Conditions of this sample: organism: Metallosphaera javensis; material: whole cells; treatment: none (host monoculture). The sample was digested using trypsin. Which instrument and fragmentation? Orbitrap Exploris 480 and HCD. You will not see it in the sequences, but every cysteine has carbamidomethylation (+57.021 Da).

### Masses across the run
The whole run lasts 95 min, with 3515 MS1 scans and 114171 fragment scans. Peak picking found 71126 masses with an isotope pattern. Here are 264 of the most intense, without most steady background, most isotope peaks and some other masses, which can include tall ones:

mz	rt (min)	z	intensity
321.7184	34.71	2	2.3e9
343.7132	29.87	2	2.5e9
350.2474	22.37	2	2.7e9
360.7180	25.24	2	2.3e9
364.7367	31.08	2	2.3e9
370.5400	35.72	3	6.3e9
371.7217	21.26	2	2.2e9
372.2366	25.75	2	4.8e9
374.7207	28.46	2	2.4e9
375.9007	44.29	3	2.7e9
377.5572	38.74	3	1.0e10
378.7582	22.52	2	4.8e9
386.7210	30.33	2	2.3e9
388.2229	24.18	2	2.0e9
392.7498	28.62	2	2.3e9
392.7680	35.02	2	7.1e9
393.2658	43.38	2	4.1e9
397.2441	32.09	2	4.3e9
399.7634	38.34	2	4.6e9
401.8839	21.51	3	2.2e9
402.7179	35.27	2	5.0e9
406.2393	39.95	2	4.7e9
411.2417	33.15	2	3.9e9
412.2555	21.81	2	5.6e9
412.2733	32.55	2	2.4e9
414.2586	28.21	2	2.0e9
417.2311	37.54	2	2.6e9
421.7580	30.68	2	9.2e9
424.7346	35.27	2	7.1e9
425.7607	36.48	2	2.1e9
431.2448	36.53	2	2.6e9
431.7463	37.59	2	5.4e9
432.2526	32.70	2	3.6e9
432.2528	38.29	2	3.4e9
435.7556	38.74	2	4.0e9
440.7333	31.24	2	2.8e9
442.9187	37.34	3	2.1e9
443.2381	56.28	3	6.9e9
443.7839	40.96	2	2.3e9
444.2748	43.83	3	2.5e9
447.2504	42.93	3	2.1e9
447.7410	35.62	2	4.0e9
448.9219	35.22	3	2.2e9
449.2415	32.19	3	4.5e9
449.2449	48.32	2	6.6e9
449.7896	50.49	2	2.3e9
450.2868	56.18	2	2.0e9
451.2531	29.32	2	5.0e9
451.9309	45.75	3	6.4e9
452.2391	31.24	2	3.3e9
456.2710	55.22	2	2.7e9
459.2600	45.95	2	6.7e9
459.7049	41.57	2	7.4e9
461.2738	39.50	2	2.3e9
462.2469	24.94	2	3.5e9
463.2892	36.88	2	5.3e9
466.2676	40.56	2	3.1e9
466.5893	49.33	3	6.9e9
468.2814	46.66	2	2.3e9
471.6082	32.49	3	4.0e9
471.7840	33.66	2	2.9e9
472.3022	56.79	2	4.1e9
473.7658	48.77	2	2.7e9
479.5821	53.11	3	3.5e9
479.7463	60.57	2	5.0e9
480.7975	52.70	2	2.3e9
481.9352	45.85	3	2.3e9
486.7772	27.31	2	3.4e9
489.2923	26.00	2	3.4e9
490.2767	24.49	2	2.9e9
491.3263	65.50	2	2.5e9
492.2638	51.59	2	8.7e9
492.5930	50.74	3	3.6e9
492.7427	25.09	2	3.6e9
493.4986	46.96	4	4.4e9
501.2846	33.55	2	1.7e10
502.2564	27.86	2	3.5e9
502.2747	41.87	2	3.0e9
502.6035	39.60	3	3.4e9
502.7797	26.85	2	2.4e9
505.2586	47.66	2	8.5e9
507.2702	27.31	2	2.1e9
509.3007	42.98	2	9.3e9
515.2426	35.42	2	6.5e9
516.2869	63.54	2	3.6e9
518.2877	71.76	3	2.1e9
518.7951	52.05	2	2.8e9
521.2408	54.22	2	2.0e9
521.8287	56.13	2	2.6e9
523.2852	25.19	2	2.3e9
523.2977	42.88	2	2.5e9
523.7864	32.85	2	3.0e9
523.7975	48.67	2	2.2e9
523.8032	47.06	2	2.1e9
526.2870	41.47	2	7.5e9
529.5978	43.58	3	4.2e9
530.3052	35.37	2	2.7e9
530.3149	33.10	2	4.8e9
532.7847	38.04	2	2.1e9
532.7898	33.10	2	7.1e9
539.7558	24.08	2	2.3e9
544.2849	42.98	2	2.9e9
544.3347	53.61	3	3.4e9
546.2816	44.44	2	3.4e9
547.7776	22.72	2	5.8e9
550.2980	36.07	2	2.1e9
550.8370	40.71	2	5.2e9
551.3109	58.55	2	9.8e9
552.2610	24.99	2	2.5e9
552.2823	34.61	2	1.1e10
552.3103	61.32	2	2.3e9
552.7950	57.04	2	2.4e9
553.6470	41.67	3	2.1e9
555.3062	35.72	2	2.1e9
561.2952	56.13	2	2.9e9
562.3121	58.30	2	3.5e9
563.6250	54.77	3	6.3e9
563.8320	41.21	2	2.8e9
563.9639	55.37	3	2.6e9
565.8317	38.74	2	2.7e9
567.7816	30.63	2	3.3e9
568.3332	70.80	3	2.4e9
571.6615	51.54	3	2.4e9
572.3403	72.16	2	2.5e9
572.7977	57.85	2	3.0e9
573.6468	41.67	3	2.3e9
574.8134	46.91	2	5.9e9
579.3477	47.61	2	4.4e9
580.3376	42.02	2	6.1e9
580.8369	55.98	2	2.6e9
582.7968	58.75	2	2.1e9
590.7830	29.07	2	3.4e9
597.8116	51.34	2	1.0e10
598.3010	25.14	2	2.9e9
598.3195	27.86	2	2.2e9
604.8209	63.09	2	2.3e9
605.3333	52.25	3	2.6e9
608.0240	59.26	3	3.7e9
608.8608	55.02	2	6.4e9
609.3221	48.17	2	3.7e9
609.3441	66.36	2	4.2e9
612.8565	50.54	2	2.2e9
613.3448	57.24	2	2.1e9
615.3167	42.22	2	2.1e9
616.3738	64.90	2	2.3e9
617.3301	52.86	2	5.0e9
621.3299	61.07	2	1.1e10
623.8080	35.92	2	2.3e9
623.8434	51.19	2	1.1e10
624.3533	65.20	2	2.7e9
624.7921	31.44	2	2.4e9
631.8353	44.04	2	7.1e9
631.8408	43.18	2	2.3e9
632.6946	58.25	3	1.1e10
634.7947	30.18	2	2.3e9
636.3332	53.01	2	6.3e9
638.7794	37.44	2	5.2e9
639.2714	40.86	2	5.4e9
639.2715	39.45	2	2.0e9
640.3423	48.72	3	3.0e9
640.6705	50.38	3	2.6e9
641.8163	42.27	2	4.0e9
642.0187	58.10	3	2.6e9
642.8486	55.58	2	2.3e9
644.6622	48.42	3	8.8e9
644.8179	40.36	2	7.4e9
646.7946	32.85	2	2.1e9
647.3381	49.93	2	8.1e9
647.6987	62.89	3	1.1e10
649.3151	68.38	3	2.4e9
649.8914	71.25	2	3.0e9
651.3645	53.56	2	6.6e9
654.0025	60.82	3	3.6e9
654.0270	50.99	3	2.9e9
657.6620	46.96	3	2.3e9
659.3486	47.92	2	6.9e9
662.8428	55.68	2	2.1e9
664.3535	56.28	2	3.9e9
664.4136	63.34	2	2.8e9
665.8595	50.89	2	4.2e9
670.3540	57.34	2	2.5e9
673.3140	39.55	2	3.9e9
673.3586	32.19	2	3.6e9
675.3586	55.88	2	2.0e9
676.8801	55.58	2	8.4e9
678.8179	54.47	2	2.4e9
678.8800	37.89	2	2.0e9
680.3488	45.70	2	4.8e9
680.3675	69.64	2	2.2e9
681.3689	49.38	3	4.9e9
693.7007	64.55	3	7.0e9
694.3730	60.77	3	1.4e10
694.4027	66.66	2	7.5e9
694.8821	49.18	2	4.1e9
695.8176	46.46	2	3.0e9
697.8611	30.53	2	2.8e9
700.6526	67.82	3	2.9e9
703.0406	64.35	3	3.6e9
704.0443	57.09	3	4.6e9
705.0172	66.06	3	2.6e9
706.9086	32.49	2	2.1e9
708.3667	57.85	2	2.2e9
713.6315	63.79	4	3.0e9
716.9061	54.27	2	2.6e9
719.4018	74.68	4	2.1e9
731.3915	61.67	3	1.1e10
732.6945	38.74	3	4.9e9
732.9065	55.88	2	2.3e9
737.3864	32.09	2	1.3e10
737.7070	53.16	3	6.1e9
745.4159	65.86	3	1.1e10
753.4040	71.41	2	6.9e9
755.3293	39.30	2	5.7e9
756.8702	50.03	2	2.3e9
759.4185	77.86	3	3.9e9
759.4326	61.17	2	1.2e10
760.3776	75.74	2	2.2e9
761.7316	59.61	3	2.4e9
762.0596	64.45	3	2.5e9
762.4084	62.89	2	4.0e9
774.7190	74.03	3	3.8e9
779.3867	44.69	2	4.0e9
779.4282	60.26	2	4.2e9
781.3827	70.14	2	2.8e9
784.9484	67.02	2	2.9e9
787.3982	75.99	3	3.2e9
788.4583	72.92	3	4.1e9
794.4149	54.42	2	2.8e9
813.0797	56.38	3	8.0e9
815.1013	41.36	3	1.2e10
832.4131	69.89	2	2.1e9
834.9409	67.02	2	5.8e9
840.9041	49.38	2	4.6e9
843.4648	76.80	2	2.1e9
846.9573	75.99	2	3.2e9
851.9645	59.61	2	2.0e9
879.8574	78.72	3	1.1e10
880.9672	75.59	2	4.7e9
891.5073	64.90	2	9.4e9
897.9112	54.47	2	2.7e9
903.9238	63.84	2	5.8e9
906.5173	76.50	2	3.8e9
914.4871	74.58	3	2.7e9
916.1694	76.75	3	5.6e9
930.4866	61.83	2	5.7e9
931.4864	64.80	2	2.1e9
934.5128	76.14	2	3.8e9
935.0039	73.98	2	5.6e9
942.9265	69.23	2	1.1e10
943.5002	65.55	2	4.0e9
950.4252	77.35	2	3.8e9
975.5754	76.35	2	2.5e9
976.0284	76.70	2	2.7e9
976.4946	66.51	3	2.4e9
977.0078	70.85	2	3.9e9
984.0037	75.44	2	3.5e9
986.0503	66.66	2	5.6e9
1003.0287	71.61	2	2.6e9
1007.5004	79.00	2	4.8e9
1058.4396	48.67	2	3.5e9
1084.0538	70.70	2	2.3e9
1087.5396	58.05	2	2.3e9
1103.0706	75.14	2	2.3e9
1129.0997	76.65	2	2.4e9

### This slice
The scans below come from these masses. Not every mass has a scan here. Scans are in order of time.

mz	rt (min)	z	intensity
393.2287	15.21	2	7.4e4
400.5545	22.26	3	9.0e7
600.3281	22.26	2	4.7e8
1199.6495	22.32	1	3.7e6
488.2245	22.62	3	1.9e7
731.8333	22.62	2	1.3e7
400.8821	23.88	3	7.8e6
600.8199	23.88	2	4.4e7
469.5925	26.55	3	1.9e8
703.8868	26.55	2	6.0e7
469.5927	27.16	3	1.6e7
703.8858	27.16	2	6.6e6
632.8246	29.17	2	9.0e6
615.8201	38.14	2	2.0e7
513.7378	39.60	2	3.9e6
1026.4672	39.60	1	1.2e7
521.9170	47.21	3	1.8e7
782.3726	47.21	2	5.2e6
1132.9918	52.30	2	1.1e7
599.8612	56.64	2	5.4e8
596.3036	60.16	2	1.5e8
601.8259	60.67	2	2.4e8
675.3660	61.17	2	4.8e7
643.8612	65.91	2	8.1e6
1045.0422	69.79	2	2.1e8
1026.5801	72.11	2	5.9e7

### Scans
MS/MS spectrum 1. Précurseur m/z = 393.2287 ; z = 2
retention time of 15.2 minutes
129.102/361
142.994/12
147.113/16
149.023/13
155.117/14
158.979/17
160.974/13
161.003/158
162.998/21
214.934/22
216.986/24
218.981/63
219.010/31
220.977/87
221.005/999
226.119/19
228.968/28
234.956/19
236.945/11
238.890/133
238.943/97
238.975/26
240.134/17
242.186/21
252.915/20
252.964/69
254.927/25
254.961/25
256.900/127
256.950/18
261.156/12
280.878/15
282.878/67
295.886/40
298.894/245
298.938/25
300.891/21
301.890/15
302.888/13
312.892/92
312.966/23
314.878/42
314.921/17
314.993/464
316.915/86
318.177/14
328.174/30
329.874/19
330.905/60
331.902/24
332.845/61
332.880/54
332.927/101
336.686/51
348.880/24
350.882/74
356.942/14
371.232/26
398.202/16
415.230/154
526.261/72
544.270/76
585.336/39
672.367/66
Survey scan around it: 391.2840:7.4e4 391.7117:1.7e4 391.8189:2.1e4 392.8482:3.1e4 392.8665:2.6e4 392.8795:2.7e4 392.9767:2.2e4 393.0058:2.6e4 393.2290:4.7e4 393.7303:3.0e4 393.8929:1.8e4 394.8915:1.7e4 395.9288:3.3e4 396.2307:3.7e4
Matches: {"IKEPGNK": 0.90}
Assignments: y1-H2O (129.102), y1 (147.113), b2 (242.186), y2 (261.156), y3 (318.177), y6-NH3++ (328.174), y6++ (336.686), b3 (371.232), y4-NH3 (398.202), y4 (415.230), y5-H2O (526.261), y5 (544.270), y6 (672.367)

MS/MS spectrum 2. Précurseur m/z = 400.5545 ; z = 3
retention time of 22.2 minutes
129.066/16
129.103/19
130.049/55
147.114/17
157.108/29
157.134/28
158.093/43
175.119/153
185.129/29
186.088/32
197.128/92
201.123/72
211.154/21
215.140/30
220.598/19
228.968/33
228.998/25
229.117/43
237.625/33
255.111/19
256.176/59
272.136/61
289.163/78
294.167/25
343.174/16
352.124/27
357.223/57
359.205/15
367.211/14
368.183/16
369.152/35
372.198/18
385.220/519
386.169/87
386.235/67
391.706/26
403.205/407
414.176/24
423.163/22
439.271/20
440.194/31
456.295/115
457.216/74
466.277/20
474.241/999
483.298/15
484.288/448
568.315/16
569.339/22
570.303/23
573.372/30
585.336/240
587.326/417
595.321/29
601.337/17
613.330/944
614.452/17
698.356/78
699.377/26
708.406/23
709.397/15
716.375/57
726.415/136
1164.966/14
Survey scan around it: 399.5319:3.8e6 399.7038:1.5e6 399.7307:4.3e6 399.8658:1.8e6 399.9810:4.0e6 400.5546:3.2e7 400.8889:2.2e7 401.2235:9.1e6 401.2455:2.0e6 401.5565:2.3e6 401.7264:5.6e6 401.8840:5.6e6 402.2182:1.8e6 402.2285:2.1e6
Matches: {"RVEVEIANNR": 0.99}
Assignments: y1-H2O (157.108), int IA-CO (157.134), y1-NH3 (158.093), y1 (175.119), int IA (185.129), int AN (186.088), int VE-CO (201.123), int VE (229.117), y4++ (237.625), b2 (256.176), y2-NH3 (272.136), y2 (289.163), y5++ (294.167), a3 (357.223), b3-H2O (367.211), b3 (385.220), y3 (403.205), a4 (456.295), y4-NH3 (457.216), b4-H2O (466.277), y4 (474.241), b4 (484.288), y5-NH3 (570.303), a5 (585.336), y5 (587.326), b5-H2O (595.321), b5 (613.330), y6-H2O (698.356), b6-H2O (708.406), y6 (716.375), b6 (726.415)

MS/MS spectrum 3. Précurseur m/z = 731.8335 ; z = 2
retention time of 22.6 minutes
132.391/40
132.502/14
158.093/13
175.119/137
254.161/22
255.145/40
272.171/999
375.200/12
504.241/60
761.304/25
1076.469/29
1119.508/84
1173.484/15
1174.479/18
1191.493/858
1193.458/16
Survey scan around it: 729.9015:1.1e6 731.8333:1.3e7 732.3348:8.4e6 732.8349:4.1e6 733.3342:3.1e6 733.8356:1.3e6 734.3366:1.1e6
Matches: {"GMLETGSERDDPR": 0.90}
Assignments: y1-NH3 (158.093), y1 (175.119), y2-H2O (254.161), y2-NH3 (255.145), y2 (272.171), b10 (1076.469), b11-H2O (1173.484), b11-NH3 (1174.479), b11 (1191.493)

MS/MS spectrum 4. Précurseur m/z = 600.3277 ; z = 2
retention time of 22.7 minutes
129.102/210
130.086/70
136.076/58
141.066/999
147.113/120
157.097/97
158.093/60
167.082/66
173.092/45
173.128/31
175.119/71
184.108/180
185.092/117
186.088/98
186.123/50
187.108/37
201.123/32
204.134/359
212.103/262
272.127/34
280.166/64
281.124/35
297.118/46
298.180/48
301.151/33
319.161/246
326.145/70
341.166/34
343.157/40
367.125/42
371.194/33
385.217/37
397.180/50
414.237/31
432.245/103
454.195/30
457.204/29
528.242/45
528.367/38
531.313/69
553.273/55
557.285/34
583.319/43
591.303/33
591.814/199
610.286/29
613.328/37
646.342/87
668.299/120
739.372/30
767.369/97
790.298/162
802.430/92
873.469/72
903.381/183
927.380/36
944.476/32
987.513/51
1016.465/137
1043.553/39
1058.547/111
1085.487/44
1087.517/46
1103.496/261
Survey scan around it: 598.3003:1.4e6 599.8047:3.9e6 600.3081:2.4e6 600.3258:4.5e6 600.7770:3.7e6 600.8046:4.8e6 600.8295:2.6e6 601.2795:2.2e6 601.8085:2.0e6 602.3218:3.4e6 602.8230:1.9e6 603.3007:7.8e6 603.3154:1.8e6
Same neutral mass as scan 2, at another charge and at about the same time. The peaks in common include scan 2's b3, b5 and y1.
Matches: {"RVEVEIANNR": 0.90}
Assignments: y1-NH3 (158.093), y1 (175.119), b3 (385.217), parent-NH3++ (591.814), b5 (613.328), y8 (944.476), y9 (1043.553)

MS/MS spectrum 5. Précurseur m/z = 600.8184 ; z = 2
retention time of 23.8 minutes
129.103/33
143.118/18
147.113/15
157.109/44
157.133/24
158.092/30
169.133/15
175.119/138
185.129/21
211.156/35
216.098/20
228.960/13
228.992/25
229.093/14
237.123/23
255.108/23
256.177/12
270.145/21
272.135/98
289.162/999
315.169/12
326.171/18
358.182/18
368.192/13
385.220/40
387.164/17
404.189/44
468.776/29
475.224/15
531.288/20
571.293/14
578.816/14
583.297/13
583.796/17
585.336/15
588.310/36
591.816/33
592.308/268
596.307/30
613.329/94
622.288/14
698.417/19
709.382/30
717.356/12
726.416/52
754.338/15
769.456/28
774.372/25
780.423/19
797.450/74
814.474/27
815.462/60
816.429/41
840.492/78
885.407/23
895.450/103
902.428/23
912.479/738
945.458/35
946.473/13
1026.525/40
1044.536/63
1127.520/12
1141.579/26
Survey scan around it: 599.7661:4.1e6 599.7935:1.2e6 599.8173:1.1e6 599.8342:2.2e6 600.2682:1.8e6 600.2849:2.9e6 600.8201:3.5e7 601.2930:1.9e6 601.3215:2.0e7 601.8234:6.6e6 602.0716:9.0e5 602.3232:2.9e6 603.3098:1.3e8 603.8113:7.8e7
Compared with scan 2, this peptide measures about 0.98 Da heavier. Recurring here: scan 2's b2, b3, b5, b6, y1 and y2. Moved by the same mass: scan 2's y3 to 404.189, y4 to 475.224, y5 to 588.310, y6 to 717.356.
Matches: {"RVEVEIAN[+0.9840]NR": 0.99}
Assignments: y1-H2O (157.109), int IA-CO (157.133), y1-NH3 (158.092), y1 (175.119), int IA (185.129), b2 (256.177), y2-NH3 (272.135), y2 (289.162), b3-NH3 (368.192), b3 (385.220), y3-NH3 (387.164), y3 (404.189), y4 (475.224), a5 (585.336), y5 (588.310), parent-H2O++ (591.816), parent-NH3++ (592.308), b5-NH3 (596.307), b5 (613.329), a6 (698.417), b6-NH3 (709.382), y6 (717.356), b6 (726.416), a7 (769.456), b7-NH3 (780.423), b7 (797.450), y7 (816.429), b8-NH3 (895.450), b8 (912.479), y8 (945.458), b9 (1026.525), y9 (1044.536)

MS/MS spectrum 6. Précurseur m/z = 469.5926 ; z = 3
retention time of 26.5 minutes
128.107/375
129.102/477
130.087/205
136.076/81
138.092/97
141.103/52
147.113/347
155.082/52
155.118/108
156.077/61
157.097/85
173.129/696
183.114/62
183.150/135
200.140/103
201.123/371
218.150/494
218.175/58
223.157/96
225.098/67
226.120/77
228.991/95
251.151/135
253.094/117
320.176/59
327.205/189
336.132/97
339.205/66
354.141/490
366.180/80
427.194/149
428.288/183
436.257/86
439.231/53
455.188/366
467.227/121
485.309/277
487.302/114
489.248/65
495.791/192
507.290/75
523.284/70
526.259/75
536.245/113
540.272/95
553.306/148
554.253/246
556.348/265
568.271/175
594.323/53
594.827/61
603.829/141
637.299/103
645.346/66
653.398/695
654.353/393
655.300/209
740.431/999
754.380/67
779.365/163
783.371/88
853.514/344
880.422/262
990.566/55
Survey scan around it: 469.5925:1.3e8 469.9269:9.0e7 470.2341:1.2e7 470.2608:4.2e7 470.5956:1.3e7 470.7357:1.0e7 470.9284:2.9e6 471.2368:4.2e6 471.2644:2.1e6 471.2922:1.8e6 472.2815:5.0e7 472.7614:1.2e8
Matches: {"VTTDHISPAGPIAK": 0.99}
Assignments: y1-H2O (129.102), y1-NH3 (130.087), y1 (147.113), int GP (155.082), a2 (173.129), b2-H2O (183.114), y2-H2O (200.140), b2 (201.123), y2 (218.150), int HI-CO (223.157), int DH-CO (225.098), int PAG (226.120), int HI (251.151), int DH (253.094), y7++ (327.205), int TDH-H2O (336.132), int AGPI (339.205), int TDH (354.141), int DHI (366.180), y4 (428.288), int PAGPI (436.257), int TTDH (455.188), int TDHI (467.227), y5 (485.309), y10++ (495.791), int PAGPIA (507.290), a5 (526.259), b5-H2O (536.245), y11++ (553.306), b5 (554.253), y6 (556.348), y12-H2O++ (594.827), y12++ (603.829), y13-H2O++ (645.346), y7 (653.398), y13++ (654.353), y8 (740.431), b7 (754.380), y9 (853.514), y10 (990.566)

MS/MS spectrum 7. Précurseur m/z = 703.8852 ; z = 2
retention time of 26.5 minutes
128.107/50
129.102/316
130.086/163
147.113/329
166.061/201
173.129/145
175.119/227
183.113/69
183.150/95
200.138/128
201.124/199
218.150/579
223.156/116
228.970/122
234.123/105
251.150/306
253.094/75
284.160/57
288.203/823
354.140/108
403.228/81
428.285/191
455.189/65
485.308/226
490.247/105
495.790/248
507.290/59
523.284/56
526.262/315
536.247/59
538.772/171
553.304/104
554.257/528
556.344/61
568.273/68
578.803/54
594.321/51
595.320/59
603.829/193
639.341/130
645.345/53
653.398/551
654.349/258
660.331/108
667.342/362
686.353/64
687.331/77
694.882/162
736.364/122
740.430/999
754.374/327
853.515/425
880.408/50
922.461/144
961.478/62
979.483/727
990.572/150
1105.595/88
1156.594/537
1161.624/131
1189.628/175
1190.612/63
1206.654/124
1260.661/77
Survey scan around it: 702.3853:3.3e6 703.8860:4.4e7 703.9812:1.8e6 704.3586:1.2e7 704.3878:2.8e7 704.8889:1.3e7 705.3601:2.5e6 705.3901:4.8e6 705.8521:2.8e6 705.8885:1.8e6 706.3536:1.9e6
Same neutral mass as scan 6, at another charge and at about the same time. The peaks in common include scan 6's y7, y8, y9, y10, y10++, y11++, y12++ and y13++.
Matches: {"VTTDHISPAGPIAK": 0.99}
Assignments: y1-H2O (129.102), y1-NH3 (130.086), y1 (147.113), a2 (173.129), b2-H2O (183.113), y2-H2O (200.138), b2 (201.124), y2 (218.150), int HI-CO (223.156), int HI (251.150), int DH (253.094), b3-H2O (284.160), int TDH (354.140), y4 (428.285), int TTDH (455.189), y5 (485.308), b10++ (490.247), y10++ (495.790), int PAGPIA (507.290), a5 (526.262), b5-H2O (536.247), b11++ (538.772), y11++ (553.304), b5 (554.257), y6 (556.344), b12++ (595.320), y12++ (603.829), y13-H2O++ (645.345), y7 (653.398), y13++ (654.349), b6 (667.342), parent-H2O++ (694.882), b7-H2O (736.364), y8 (740.430), b7 (754.374), y9 (853.515), b9 (922.461), b10-H2O (961.478), b10 (979.483), y10 (990.572), y11 (1105.595), a12 (1161.624), b12 (1189.628), y12 (1206.654), b13 (1260.661)

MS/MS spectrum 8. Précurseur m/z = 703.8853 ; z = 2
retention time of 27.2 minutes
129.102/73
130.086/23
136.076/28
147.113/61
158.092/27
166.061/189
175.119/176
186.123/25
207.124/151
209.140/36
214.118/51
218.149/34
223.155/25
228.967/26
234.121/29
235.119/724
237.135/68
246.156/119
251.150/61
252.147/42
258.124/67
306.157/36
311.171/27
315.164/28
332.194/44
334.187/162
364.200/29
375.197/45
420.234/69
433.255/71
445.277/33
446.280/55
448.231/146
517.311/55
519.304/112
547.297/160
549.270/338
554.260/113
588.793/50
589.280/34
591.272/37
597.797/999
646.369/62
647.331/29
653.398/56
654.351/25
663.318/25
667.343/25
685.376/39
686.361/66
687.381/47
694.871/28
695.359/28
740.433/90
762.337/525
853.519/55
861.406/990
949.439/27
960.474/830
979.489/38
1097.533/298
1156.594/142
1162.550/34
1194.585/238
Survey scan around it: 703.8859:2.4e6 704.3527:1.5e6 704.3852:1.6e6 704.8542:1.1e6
The same neutral mass as scan 6, in a different charge state. The peaks in common include scan 6's b5, y1, y2, y7, y8, y9 and y13++.
Matches: {"VTTDHISPAGPIAK": 0.90}
Assignments: y1-H2O (129.102), y1-NH3 (130.086), y1 (147.113), y2 (218.149), b5 (554.260), y7 (653.398), y13++ (654.351), b6 (667.343), parent-H2O++ (694.871), y8 (740.433), y9 (853.519), b10 (979.489)

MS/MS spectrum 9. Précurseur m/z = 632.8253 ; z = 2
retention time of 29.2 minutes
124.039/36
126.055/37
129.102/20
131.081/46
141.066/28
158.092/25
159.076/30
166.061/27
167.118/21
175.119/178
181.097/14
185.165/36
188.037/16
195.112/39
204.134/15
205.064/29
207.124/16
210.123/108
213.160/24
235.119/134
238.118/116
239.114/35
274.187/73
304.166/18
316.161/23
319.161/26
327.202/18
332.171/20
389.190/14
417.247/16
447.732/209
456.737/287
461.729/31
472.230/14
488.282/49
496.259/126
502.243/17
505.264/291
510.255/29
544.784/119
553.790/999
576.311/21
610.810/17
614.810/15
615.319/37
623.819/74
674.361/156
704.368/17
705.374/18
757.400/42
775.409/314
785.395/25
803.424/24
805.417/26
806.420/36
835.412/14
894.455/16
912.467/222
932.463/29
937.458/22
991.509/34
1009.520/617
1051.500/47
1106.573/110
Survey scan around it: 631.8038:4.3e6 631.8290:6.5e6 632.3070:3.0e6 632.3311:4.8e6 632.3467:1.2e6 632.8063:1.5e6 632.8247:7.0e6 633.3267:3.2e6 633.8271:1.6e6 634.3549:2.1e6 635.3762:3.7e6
Matches: {"GTPPHTWALER": 0.99}
Assignments: a2 (131.081), b2-H2O (141.066), y1-NH3 (158.092), b2 (159.076), int PP-CO (167.118), y1 (175.119), int PP (195.112), int PH-CO (207.124), int PH (235.119), b3-H2O (238.118), int HT (239.114), int PPH (332.171), b7++ (389.190), y3 (417.247), y7-H2O++ (447.732), y7++ (456.737), b5-H2O (472.230), y4 (488.282), y8-H2O++ (496.259), y8++ (505.264), y9-H2O++ (544.784), y9++ (553.790), parent-H2O++ (623.819), y5 (674.361), y6-H2O (757.400), y6 (775.409), y7-H2O (894.455), y7 (912.467), y8-H2O (991.509), y8 (1009.520), y9 (1106.573)

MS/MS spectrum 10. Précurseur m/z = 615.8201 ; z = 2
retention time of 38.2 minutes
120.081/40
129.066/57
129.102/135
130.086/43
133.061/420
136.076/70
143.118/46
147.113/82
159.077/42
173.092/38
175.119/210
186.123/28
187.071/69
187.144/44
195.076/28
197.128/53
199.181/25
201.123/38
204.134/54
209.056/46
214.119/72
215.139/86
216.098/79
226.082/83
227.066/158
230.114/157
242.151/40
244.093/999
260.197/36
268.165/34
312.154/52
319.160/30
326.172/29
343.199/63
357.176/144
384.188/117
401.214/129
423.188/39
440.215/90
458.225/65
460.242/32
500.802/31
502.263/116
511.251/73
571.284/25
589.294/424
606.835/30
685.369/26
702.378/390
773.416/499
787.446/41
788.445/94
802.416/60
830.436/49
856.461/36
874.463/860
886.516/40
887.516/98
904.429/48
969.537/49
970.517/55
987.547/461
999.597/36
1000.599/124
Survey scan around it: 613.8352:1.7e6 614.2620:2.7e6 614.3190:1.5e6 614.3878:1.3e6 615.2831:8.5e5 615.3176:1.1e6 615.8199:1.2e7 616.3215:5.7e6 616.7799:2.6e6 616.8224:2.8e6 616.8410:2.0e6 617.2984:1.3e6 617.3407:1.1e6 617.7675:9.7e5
Matches: {"DQLTALSTPER": 0.99}
Assignments: int TA (173.092), y1 (175.119), int LT-CO (187.144), int LT-H2O (197.128), int LS (201.123), int LT (215.139), a2 (216.098), b2-H2O (226.082), b2-NH3 (227.066), int QL (242.151), b2 (244.093), int QLT (343.199), b3 (357.176), y3-NH3 (384.188), y3 (401.214), b4-H2O (440.215), b4 (458.225), y4 (502.263), b5-H2O (511.251), y5-H2O (571.284), y5 (589.294), y6 (702.378), y7 (773.416), y8-H2O (856.461), y8 (874.463), y9-H2O (969.537), y9-NH3 (970.517), y9 (987.547)

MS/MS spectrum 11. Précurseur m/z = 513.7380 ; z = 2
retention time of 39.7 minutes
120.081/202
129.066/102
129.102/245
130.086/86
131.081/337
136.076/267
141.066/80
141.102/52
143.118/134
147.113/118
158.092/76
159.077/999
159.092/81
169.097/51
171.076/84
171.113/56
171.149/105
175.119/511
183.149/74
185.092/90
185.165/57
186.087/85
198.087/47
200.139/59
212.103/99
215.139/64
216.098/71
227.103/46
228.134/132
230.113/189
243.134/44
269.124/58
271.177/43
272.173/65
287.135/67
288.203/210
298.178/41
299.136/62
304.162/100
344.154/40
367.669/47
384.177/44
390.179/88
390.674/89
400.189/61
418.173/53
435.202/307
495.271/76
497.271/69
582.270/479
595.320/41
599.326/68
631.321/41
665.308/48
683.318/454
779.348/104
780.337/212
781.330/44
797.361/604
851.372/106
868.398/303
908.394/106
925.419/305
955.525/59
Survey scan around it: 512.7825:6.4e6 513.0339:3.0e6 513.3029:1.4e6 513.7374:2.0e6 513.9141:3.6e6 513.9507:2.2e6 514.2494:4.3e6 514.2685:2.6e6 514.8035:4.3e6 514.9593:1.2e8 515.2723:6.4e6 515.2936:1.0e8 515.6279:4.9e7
Matches: {"TGANTFMER": 0.99}
Assignments: F immonium (120.081), int GA (129.066), a2 (131.081), b2-H2O (141.066), y1-NH3 (158.092), b2 (159.077), y1 (175.119), int AN (186.087), int NT-H2O (198.087), b3-H2O (212.103), int NT (216.098), b3 (230.113), y2-NH3 (287.135), y2 (304.162), b4 (344.154), y6-H2O++ (390.179), y6-NH3++ (390.674), y3-NH3 (418.173), y3 (435.202), y4 (582.270), y5-H2O (665.308), y5 (683.318), y6-H2O (779.348), y6-NH3 (780.337), y6 (797.361), y7-NH3 (851.372), y7 (868.398), y8-NH3 (908.394), y8 (925.419)

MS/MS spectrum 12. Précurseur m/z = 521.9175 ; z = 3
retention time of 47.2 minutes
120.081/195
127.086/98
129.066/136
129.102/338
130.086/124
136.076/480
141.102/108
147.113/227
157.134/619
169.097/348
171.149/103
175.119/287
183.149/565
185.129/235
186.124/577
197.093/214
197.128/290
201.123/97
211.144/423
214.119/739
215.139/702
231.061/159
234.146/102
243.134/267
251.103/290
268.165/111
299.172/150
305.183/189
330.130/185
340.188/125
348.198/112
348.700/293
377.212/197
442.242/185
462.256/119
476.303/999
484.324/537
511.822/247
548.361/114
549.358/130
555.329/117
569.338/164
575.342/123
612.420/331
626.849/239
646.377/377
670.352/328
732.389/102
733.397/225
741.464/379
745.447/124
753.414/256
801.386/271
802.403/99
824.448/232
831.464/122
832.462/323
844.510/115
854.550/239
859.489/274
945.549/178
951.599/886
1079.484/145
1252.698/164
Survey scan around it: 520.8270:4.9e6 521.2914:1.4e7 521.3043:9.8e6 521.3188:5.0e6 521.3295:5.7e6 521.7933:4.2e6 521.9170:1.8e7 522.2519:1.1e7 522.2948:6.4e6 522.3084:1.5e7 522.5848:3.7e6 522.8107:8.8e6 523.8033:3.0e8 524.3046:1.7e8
Matches: {"EILEDYMDIHSAK": 0.99}
Assignments: y1-H2O (129.102), y1-NH3 (130.086), Y immonium (136.076), y1 (147.113), y2-NH3 (201.123), a2 (215.139), b2 (243.134), y3 (305.183), y4 (442.242), y5 (555.329), y6 (670.352), y7 (801.386), y9 (1079.484)

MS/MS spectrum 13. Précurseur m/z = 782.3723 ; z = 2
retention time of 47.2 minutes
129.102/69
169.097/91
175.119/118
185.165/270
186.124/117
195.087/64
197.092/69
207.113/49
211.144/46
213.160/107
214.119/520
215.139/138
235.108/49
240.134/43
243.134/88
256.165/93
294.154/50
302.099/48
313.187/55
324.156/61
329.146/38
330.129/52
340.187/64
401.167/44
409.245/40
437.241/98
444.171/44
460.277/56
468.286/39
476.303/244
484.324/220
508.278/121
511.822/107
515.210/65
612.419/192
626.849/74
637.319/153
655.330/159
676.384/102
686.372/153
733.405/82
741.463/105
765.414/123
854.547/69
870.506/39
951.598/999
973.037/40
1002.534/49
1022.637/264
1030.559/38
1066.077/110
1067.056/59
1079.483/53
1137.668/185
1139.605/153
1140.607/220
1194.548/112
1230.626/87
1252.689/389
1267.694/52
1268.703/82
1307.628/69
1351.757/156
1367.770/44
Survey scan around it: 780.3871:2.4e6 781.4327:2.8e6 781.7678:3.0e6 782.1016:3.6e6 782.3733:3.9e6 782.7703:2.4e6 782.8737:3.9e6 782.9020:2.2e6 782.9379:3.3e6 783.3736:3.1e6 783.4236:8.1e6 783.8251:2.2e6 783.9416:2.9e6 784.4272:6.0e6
Matches: {"EILEDYMDIHSAK": 0.60, "anything else": 0.40}
Assignments: y1-H2O (129.102), a2 (215.139), b2 (243.134), y9 (1079.483)

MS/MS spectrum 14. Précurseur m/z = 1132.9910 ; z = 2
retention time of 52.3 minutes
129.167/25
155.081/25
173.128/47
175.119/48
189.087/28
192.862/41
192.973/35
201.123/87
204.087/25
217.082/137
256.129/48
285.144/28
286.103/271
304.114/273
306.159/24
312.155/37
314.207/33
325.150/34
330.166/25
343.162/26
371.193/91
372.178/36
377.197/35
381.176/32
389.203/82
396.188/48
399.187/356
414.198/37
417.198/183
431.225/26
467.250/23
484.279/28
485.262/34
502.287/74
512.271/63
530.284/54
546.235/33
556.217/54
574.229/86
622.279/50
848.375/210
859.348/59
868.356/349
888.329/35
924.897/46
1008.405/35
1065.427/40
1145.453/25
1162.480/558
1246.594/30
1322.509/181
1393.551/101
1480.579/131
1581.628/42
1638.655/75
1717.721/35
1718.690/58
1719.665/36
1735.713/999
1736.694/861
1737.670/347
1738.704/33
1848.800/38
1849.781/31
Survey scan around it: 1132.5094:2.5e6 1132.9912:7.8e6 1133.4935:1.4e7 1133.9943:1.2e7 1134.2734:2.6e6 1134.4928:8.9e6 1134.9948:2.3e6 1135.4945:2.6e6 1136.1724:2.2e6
Matches: {"SESLLPGTSACPGCPENMAMR": 0.99}
Assignments: int PG (155.081), int SL-CO (173.128), y1 (175.119), a2 (189.087), int SL (201.123), b2 (217.082), int PGT (256.129), b3-H2O (286.103), b3 (304.114), y2 (306.159), int ESL-H2O (312.155), int SLL (314.207), int ESL (330.166), int PGTS (343.162), y3 (377.197), a4 (389.203), b4-H2O (399.187), int PGTSA (414.198), b4 (417.198), a5 (502.287), b5-H2O (512.271), b5 (530.284), int PGTSAC (574.229), y5 (622.279), y7 (848.375), y16-H2O++ (859.348), y16++ (868.356), y17++ (924.897), y8 (1008.405), y9 (1065.427), y10-NH3 (1145.453), y10 (1162.480), y11 (1322.509), y12 (1393.551), y13 (1480.579), y14 (1581.628), y15 (1638.655), y16-NH3 (1718.690), y16 (1735.713), y17 (1848.800)

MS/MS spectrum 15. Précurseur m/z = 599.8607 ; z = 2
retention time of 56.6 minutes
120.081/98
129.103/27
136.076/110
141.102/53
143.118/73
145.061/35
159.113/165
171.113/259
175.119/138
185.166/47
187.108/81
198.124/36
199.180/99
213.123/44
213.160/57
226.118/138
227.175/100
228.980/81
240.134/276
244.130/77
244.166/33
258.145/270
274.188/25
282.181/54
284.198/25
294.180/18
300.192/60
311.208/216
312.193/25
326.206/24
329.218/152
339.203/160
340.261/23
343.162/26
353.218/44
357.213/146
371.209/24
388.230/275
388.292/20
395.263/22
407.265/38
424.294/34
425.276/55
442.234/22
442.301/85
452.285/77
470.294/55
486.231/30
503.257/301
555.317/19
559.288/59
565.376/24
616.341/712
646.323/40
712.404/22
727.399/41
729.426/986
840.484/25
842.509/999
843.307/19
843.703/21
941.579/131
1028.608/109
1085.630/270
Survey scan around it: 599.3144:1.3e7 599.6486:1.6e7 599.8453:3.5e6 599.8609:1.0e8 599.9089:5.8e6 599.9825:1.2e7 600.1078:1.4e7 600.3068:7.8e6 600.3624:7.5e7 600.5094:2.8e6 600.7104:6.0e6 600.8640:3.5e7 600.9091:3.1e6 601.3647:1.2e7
Matches: {"LGSVLLLDNVR": 0.99}
Assignments: a2 (143.118), int GS (145.061), int SV-CO (159.113), b2 (171.113), y1 (175.119), int VL-CO (185.166), int SV (187.108), int LL-CO (199.180), int VL (213.160), int GSV-H2O (226.118), int LL (227.175), b3-H2O (240.134), int GSV (244.130), b3 (258.145), y2 (274.188), int SVL-H2O (282.181), int SVL (300.192), a4 (329.218), b4-H2O (339.203), int LLL (340.261), int LDN (343.162), b4 (357.213), y3 (388.230), a5 (442.301), b5-H2O (452.285), b5 (470.294), y4-NH3 (486.231), y4 (503.257), b6-H2O (565.376), y5 (616.341), y6-NH3 (712.404), y6 (729.426), y7 (842.509), y8 (941.579), y9 (1028.608), y10 (1085.630)

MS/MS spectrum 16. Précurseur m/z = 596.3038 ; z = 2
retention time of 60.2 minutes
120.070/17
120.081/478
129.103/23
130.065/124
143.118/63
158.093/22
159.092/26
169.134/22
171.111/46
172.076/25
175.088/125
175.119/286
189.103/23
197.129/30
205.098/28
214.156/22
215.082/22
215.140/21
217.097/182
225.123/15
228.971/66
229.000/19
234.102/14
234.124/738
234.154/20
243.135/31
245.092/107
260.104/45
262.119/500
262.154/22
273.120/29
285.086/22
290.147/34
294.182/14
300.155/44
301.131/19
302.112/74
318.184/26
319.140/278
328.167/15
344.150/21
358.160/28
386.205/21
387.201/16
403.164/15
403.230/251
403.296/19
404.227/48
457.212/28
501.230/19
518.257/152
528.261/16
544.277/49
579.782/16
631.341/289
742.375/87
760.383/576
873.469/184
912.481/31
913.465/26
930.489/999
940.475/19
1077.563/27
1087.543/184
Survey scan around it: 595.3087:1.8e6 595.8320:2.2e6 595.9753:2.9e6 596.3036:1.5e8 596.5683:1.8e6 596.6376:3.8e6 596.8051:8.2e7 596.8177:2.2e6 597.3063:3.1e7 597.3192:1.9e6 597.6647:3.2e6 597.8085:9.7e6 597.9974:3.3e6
Matches: {"NFGIEIDLDR": 0.99}
Assignments: F immonium (120.081), int GI-CO (143.118), y1-NH3 (158.093), int GI (171.111), y1 (175.119), int FG (205.098), int IE-CO (215.140), int IE-H2O (225.123), a2 (234.124), int IE (243.135), b2-NH3 (245.092), b2 (262.119), y2-NH3 (273.120), y2 (290.147), int GIE (300.155), b3-H2O (301.131), b3-NH3 (302.112), int FGI (318.184), b3 (319.140), int EID (358.160), y3-NH3 (386.205), y3 (403.230), y4-NH3 (501.230), y4 (518.257), y5 (631.341), y6-H2O (742.375), y6 (760.383), y7 (873.469), y8-H2O (912.481), y8-NH3 (913.465), y8 (930.489), y9 (1077.563)

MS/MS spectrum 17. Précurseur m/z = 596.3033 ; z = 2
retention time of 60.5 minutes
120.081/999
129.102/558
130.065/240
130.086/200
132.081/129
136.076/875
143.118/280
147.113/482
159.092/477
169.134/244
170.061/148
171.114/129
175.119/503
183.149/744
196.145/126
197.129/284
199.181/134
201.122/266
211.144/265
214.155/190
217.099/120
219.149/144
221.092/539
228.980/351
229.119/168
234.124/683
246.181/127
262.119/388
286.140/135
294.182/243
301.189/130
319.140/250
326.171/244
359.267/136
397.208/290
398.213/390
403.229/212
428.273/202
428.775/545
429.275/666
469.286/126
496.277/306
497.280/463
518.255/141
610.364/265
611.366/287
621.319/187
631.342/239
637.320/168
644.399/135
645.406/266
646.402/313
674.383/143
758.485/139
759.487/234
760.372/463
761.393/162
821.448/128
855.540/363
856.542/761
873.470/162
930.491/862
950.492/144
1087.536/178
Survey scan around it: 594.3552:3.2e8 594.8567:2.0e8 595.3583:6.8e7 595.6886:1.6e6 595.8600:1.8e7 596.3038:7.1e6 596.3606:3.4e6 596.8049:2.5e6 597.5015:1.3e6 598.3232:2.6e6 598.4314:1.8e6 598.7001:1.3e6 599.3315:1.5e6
The same precursor as scan 16 and at about the same time. Shared peaks include scan 16's b2, b3, y1, y3, y4, y5, y7 and y8.
Matches: {"NFGIEIDLDR": 0.99}
Assignments: F immonium (120.081), y1 (175.119), a2 (234.124), b2 (262.119), b3 (319.140), y3 (403.229), y4 (518.255), y5 (631.342), y7 (873.470), y8 (930.491)

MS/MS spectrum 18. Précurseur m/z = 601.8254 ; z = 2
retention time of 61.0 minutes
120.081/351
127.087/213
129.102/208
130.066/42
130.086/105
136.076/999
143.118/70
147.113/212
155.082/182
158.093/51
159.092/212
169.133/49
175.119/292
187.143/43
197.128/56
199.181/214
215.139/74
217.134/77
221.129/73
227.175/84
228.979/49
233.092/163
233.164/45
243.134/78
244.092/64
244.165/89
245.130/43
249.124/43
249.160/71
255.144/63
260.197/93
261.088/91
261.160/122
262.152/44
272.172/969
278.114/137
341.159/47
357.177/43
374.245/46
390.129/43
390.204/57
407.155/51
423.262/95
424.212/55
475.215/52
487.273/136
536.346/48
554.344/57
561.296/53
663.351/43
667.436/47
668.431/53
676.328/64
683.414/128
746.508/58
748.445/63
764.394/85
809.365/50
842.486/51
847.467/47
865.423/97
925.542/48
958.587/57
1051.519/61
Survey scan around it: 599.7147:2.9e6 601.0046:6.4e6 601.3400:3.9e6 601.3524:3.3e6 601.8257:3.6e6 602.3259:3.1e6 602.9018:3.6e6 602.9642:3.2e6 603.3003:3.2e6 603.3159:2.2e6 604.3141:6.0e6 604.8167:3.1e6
Matches: {"YNEIFLYIK": 0.99}
Assignments: F immonium (120.081), y1-H2O (129.102), y1-NH3 (130.086), Y immonium (136.076), y1 (147.113), y2 (260.197), b2-NH3 (261.088), b2 (278.114), int NEI (357.177), int IFL (374.245), b3-NH3 (390.129), int EIF (390.204), b3 (407.155), y3 (423.262), y4 (536.346), y5 (683.414), y7 (925.542)

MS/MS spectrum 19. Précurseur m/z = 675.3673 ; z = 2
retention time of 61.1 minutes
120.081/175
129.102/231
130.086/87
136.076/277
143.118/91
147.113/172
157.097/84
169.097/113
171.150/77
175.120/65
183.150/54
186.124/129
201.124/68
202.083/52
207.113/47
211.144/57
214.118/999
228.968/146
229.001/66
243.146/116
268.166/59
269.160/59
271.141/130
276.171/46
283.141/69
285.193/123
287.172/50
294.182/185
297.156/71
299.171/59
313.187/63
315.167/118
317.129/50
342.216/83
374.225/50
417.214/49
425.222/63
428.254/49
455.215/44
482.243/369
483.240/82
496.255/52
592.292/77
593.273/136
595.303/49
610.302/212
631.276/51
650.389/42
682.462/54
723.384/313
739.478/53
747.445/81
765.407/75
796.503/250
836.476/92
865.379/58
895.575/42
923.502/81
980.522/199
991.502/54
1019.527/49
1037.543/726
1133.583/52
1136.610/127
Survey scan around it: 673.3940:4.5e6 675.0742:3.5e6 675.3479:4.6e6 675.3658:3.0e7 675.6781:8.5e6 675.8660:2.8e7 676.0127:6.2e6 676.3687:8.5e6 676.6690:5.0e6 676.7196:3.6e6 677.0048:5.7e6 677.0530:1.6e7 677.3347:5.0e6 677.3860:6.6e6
Matches: {"GGVVGGSIIQGMFK": 0.99}
Assignments: F immonium (120.081), y1-H2O (129.102), y1-NH3 (130.086), y1 (147.113), int GV (157.097), a3 (186.124), int SI (201.124), int GGS (202.083), b3 (214.118), y2-H2O (276.171), a4 (285.193), y2 (294.182), int IQG (299.171), b4 (313.187), int GGSI (315.167), int QGM (317.129), y3 (425.222), y4 (482.243), b7-H2O (496.255), y5-NH3 (593.273), y5 (610.302), y6 (723.384), y7 (836.476), y8 (923.502), y9 (980.522), y10-H2O (1019.527), y10 (1037.543), y11 (1136.610)

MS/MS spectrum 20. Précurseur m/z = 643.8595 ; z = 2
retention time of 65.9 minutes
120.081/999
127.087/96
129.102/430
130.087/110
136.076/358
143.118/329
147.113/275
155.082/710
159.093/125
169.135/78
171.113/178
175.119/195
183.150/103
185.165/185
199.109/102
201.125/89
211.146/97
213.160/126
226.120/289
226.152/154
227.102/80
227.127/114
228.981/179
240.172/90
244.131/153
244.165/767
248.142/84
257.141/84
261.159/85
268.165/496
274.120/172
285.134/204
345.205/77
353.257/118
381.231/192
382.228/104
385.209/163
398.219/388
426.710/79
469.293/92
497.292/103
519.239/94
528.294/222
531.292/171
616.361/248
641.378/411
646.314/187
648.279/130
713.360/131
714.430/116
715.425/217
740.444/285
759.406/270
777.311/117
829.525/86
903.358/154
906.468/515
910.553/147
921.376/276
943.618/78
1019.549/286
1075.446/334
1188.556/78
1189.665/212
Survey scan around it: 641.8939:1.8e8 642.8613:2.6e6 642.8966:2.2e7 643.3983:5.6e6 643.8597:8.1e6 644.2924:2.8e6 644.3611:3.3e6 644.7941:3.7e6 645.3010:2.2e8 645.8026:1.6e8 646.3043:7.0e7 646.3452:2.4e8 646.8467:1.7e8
Matches: {"PGLLFIDEINR": 0.99}
Assignments: F immonium (120.081), a2 (127.087), b2 (155.082), y1 (175.119), a3 (240.172), b3 (268.165), y4 (531.292), y5 (646.314), y6 (759.406), y7 (906.468), y8 (1019.549), y10 (1189.665)

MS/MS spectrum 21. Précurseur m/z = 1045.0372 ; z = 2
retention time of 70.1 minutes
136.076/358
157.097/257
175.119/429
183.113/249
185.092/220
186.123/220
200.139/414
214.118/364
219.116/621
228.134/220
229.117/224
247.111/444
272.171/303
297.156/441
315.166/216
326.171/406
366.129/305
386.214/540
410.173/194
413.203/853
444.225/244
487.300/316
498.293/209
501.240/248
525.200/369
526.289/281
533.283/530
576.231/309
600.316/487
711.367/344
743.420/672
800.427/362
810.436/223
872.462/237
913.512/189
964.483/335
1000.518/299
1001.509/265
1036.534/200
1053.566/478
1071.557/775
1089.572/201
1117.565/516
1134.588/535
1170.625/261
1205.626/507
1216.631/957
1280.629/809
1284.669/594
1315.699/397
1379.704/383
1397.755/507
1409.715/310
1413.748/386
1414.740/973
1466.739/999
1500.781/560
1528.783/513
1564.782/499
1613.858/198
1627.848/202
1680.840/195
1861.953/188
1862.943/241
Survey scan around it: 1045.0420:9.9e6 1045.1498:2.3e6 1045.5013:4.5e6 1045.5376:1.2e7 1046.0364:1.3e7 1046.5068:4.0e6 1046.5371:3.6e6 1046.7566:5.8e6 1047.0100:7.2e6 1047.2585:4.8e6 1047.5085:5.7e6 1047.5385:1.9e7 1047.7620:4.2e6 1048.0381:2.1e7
Matches: {"QVSYDVINVAQEPLPFNR": 0.99}
Assignments: Y immonium (136.076), y1 (175.119), a2 (200.139), b2 (228.134), b3-H2O (297.156), b3 (315.166), int SYD (366.129), y4 (533.283), b5-NH3 (576.231), y6 (743.420), y7 (872.462), y8 (1000.518), parent-NH3++ (1036.534), y9 (1071.557), y10 (1170.625), y11 (1284.669), y12 (1397.755), y16 (1861.953), y16 iso1 (1862.943)

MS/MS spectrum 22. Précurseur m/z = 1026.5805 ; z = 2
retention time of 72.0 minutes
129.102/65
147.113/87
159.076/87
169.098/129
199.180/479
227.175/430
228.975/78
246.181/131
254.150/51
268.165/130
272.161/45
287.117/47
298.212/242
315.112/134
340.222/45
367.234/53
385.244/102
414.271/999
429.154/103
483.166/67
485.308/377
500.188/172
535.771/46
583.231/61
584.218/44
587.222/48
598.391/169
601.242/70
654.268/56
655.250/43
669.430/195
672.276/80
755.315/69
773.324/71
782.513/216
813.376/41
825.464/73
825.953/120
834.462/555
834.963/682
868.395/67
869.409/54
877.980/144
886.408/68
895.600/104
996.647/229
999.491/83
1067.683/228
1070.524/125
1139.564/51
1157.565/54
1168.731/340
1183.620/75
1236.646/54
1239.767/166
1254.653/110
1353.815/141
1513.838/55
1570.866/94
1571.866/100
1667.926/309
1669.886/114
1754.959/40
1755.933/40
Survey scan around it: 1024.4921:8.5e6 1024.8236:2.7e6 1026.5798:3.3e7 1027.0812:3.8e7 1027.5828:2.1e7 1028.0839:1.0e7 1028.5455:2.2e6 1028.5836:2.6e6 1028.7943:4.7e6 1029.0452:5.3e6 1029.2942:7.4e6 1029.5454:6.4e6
Matches: {"LIASPGCNATATILALAPAVK": 0.99}
Assignments: y1-H2O (129.102), y1 (147.113), int AS (159.076), int AP (169.098), a2 (199.180), b2 (227.175), y2 (246.181), int IAS-H2O (254.150), int PAV (268.165), int IAS (272.161), b3 (298.212), int PGC (315.112), b4-H2O (367.234), b4 (385.244), y4 (414.271), int PGCN (429.154), y5 (485.308), y6 (598.391), int PGCNAT (601.242), y7 (669.430), y8 (782.513), y17-H2O++ (825.464), y17-NH3++ (825.953), y17++ (834.462), y17++ iso1 (834.963), y18++ (877.980), y9 (895.600), y10 (996.647), y11 (1067.683), b12 (1157.565), y12 (1168.731), y13 (1239.767), y14 (1353.815), y15 (1513.838), y16 (1570.866), y16 iso1 (1571.866), y17 (1667.926), y18 (1754.959)

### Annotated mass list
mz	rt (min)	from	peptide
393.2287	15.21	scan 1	IKEPGNK
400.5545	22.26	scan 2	RVEVEIANNR
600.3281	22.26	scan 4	RVEVEIANNR
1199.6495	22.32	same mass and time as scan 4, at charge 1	RVEVEIANNR
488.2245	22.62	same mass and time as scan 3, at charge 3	GMLETGSERDDPR
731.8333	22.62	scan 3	GMLETGSERDDPR
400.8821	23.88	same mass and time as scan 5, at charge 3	RVEVEIAN[+0.9840]NR
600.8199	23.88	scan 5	RVEVEIAN[+0.9840]NR
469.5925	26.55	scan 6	VTTDHISPAGPIAK
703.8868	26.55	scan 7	VTTDHISPAGPIAK
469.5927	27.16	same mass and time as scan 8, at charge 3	VTTDHISPAGPIAK
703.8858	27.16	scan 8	VTTDHISPAGPIAK
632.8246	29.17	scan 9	GTPPHTWALER
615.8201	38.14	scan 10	DQLTALSTPER
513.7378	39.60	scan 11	TGANTFMER
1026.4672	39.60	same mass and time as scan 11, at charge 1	TGANTFMER
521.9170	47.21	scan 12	EILEDYMDIHSAK
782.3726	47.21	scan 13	EILEDYMDIHSAK (uncertain)
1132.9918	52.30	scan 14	SESLLPGTSACPGCPENMAMR
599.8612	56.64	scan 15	LGSVLLLDNVR
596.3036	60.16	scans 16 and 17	NFGIEIDLDR
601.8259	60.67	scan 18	YNEIFLYIK
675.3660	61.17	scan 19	GGVVGGSIIQGMFK
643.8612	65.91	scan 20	PGLLFIDEINR
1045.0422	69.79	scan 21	QVSYDVINVAQEPLPFNR
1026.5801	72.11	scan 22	LIASPGCNATATILALAPAVK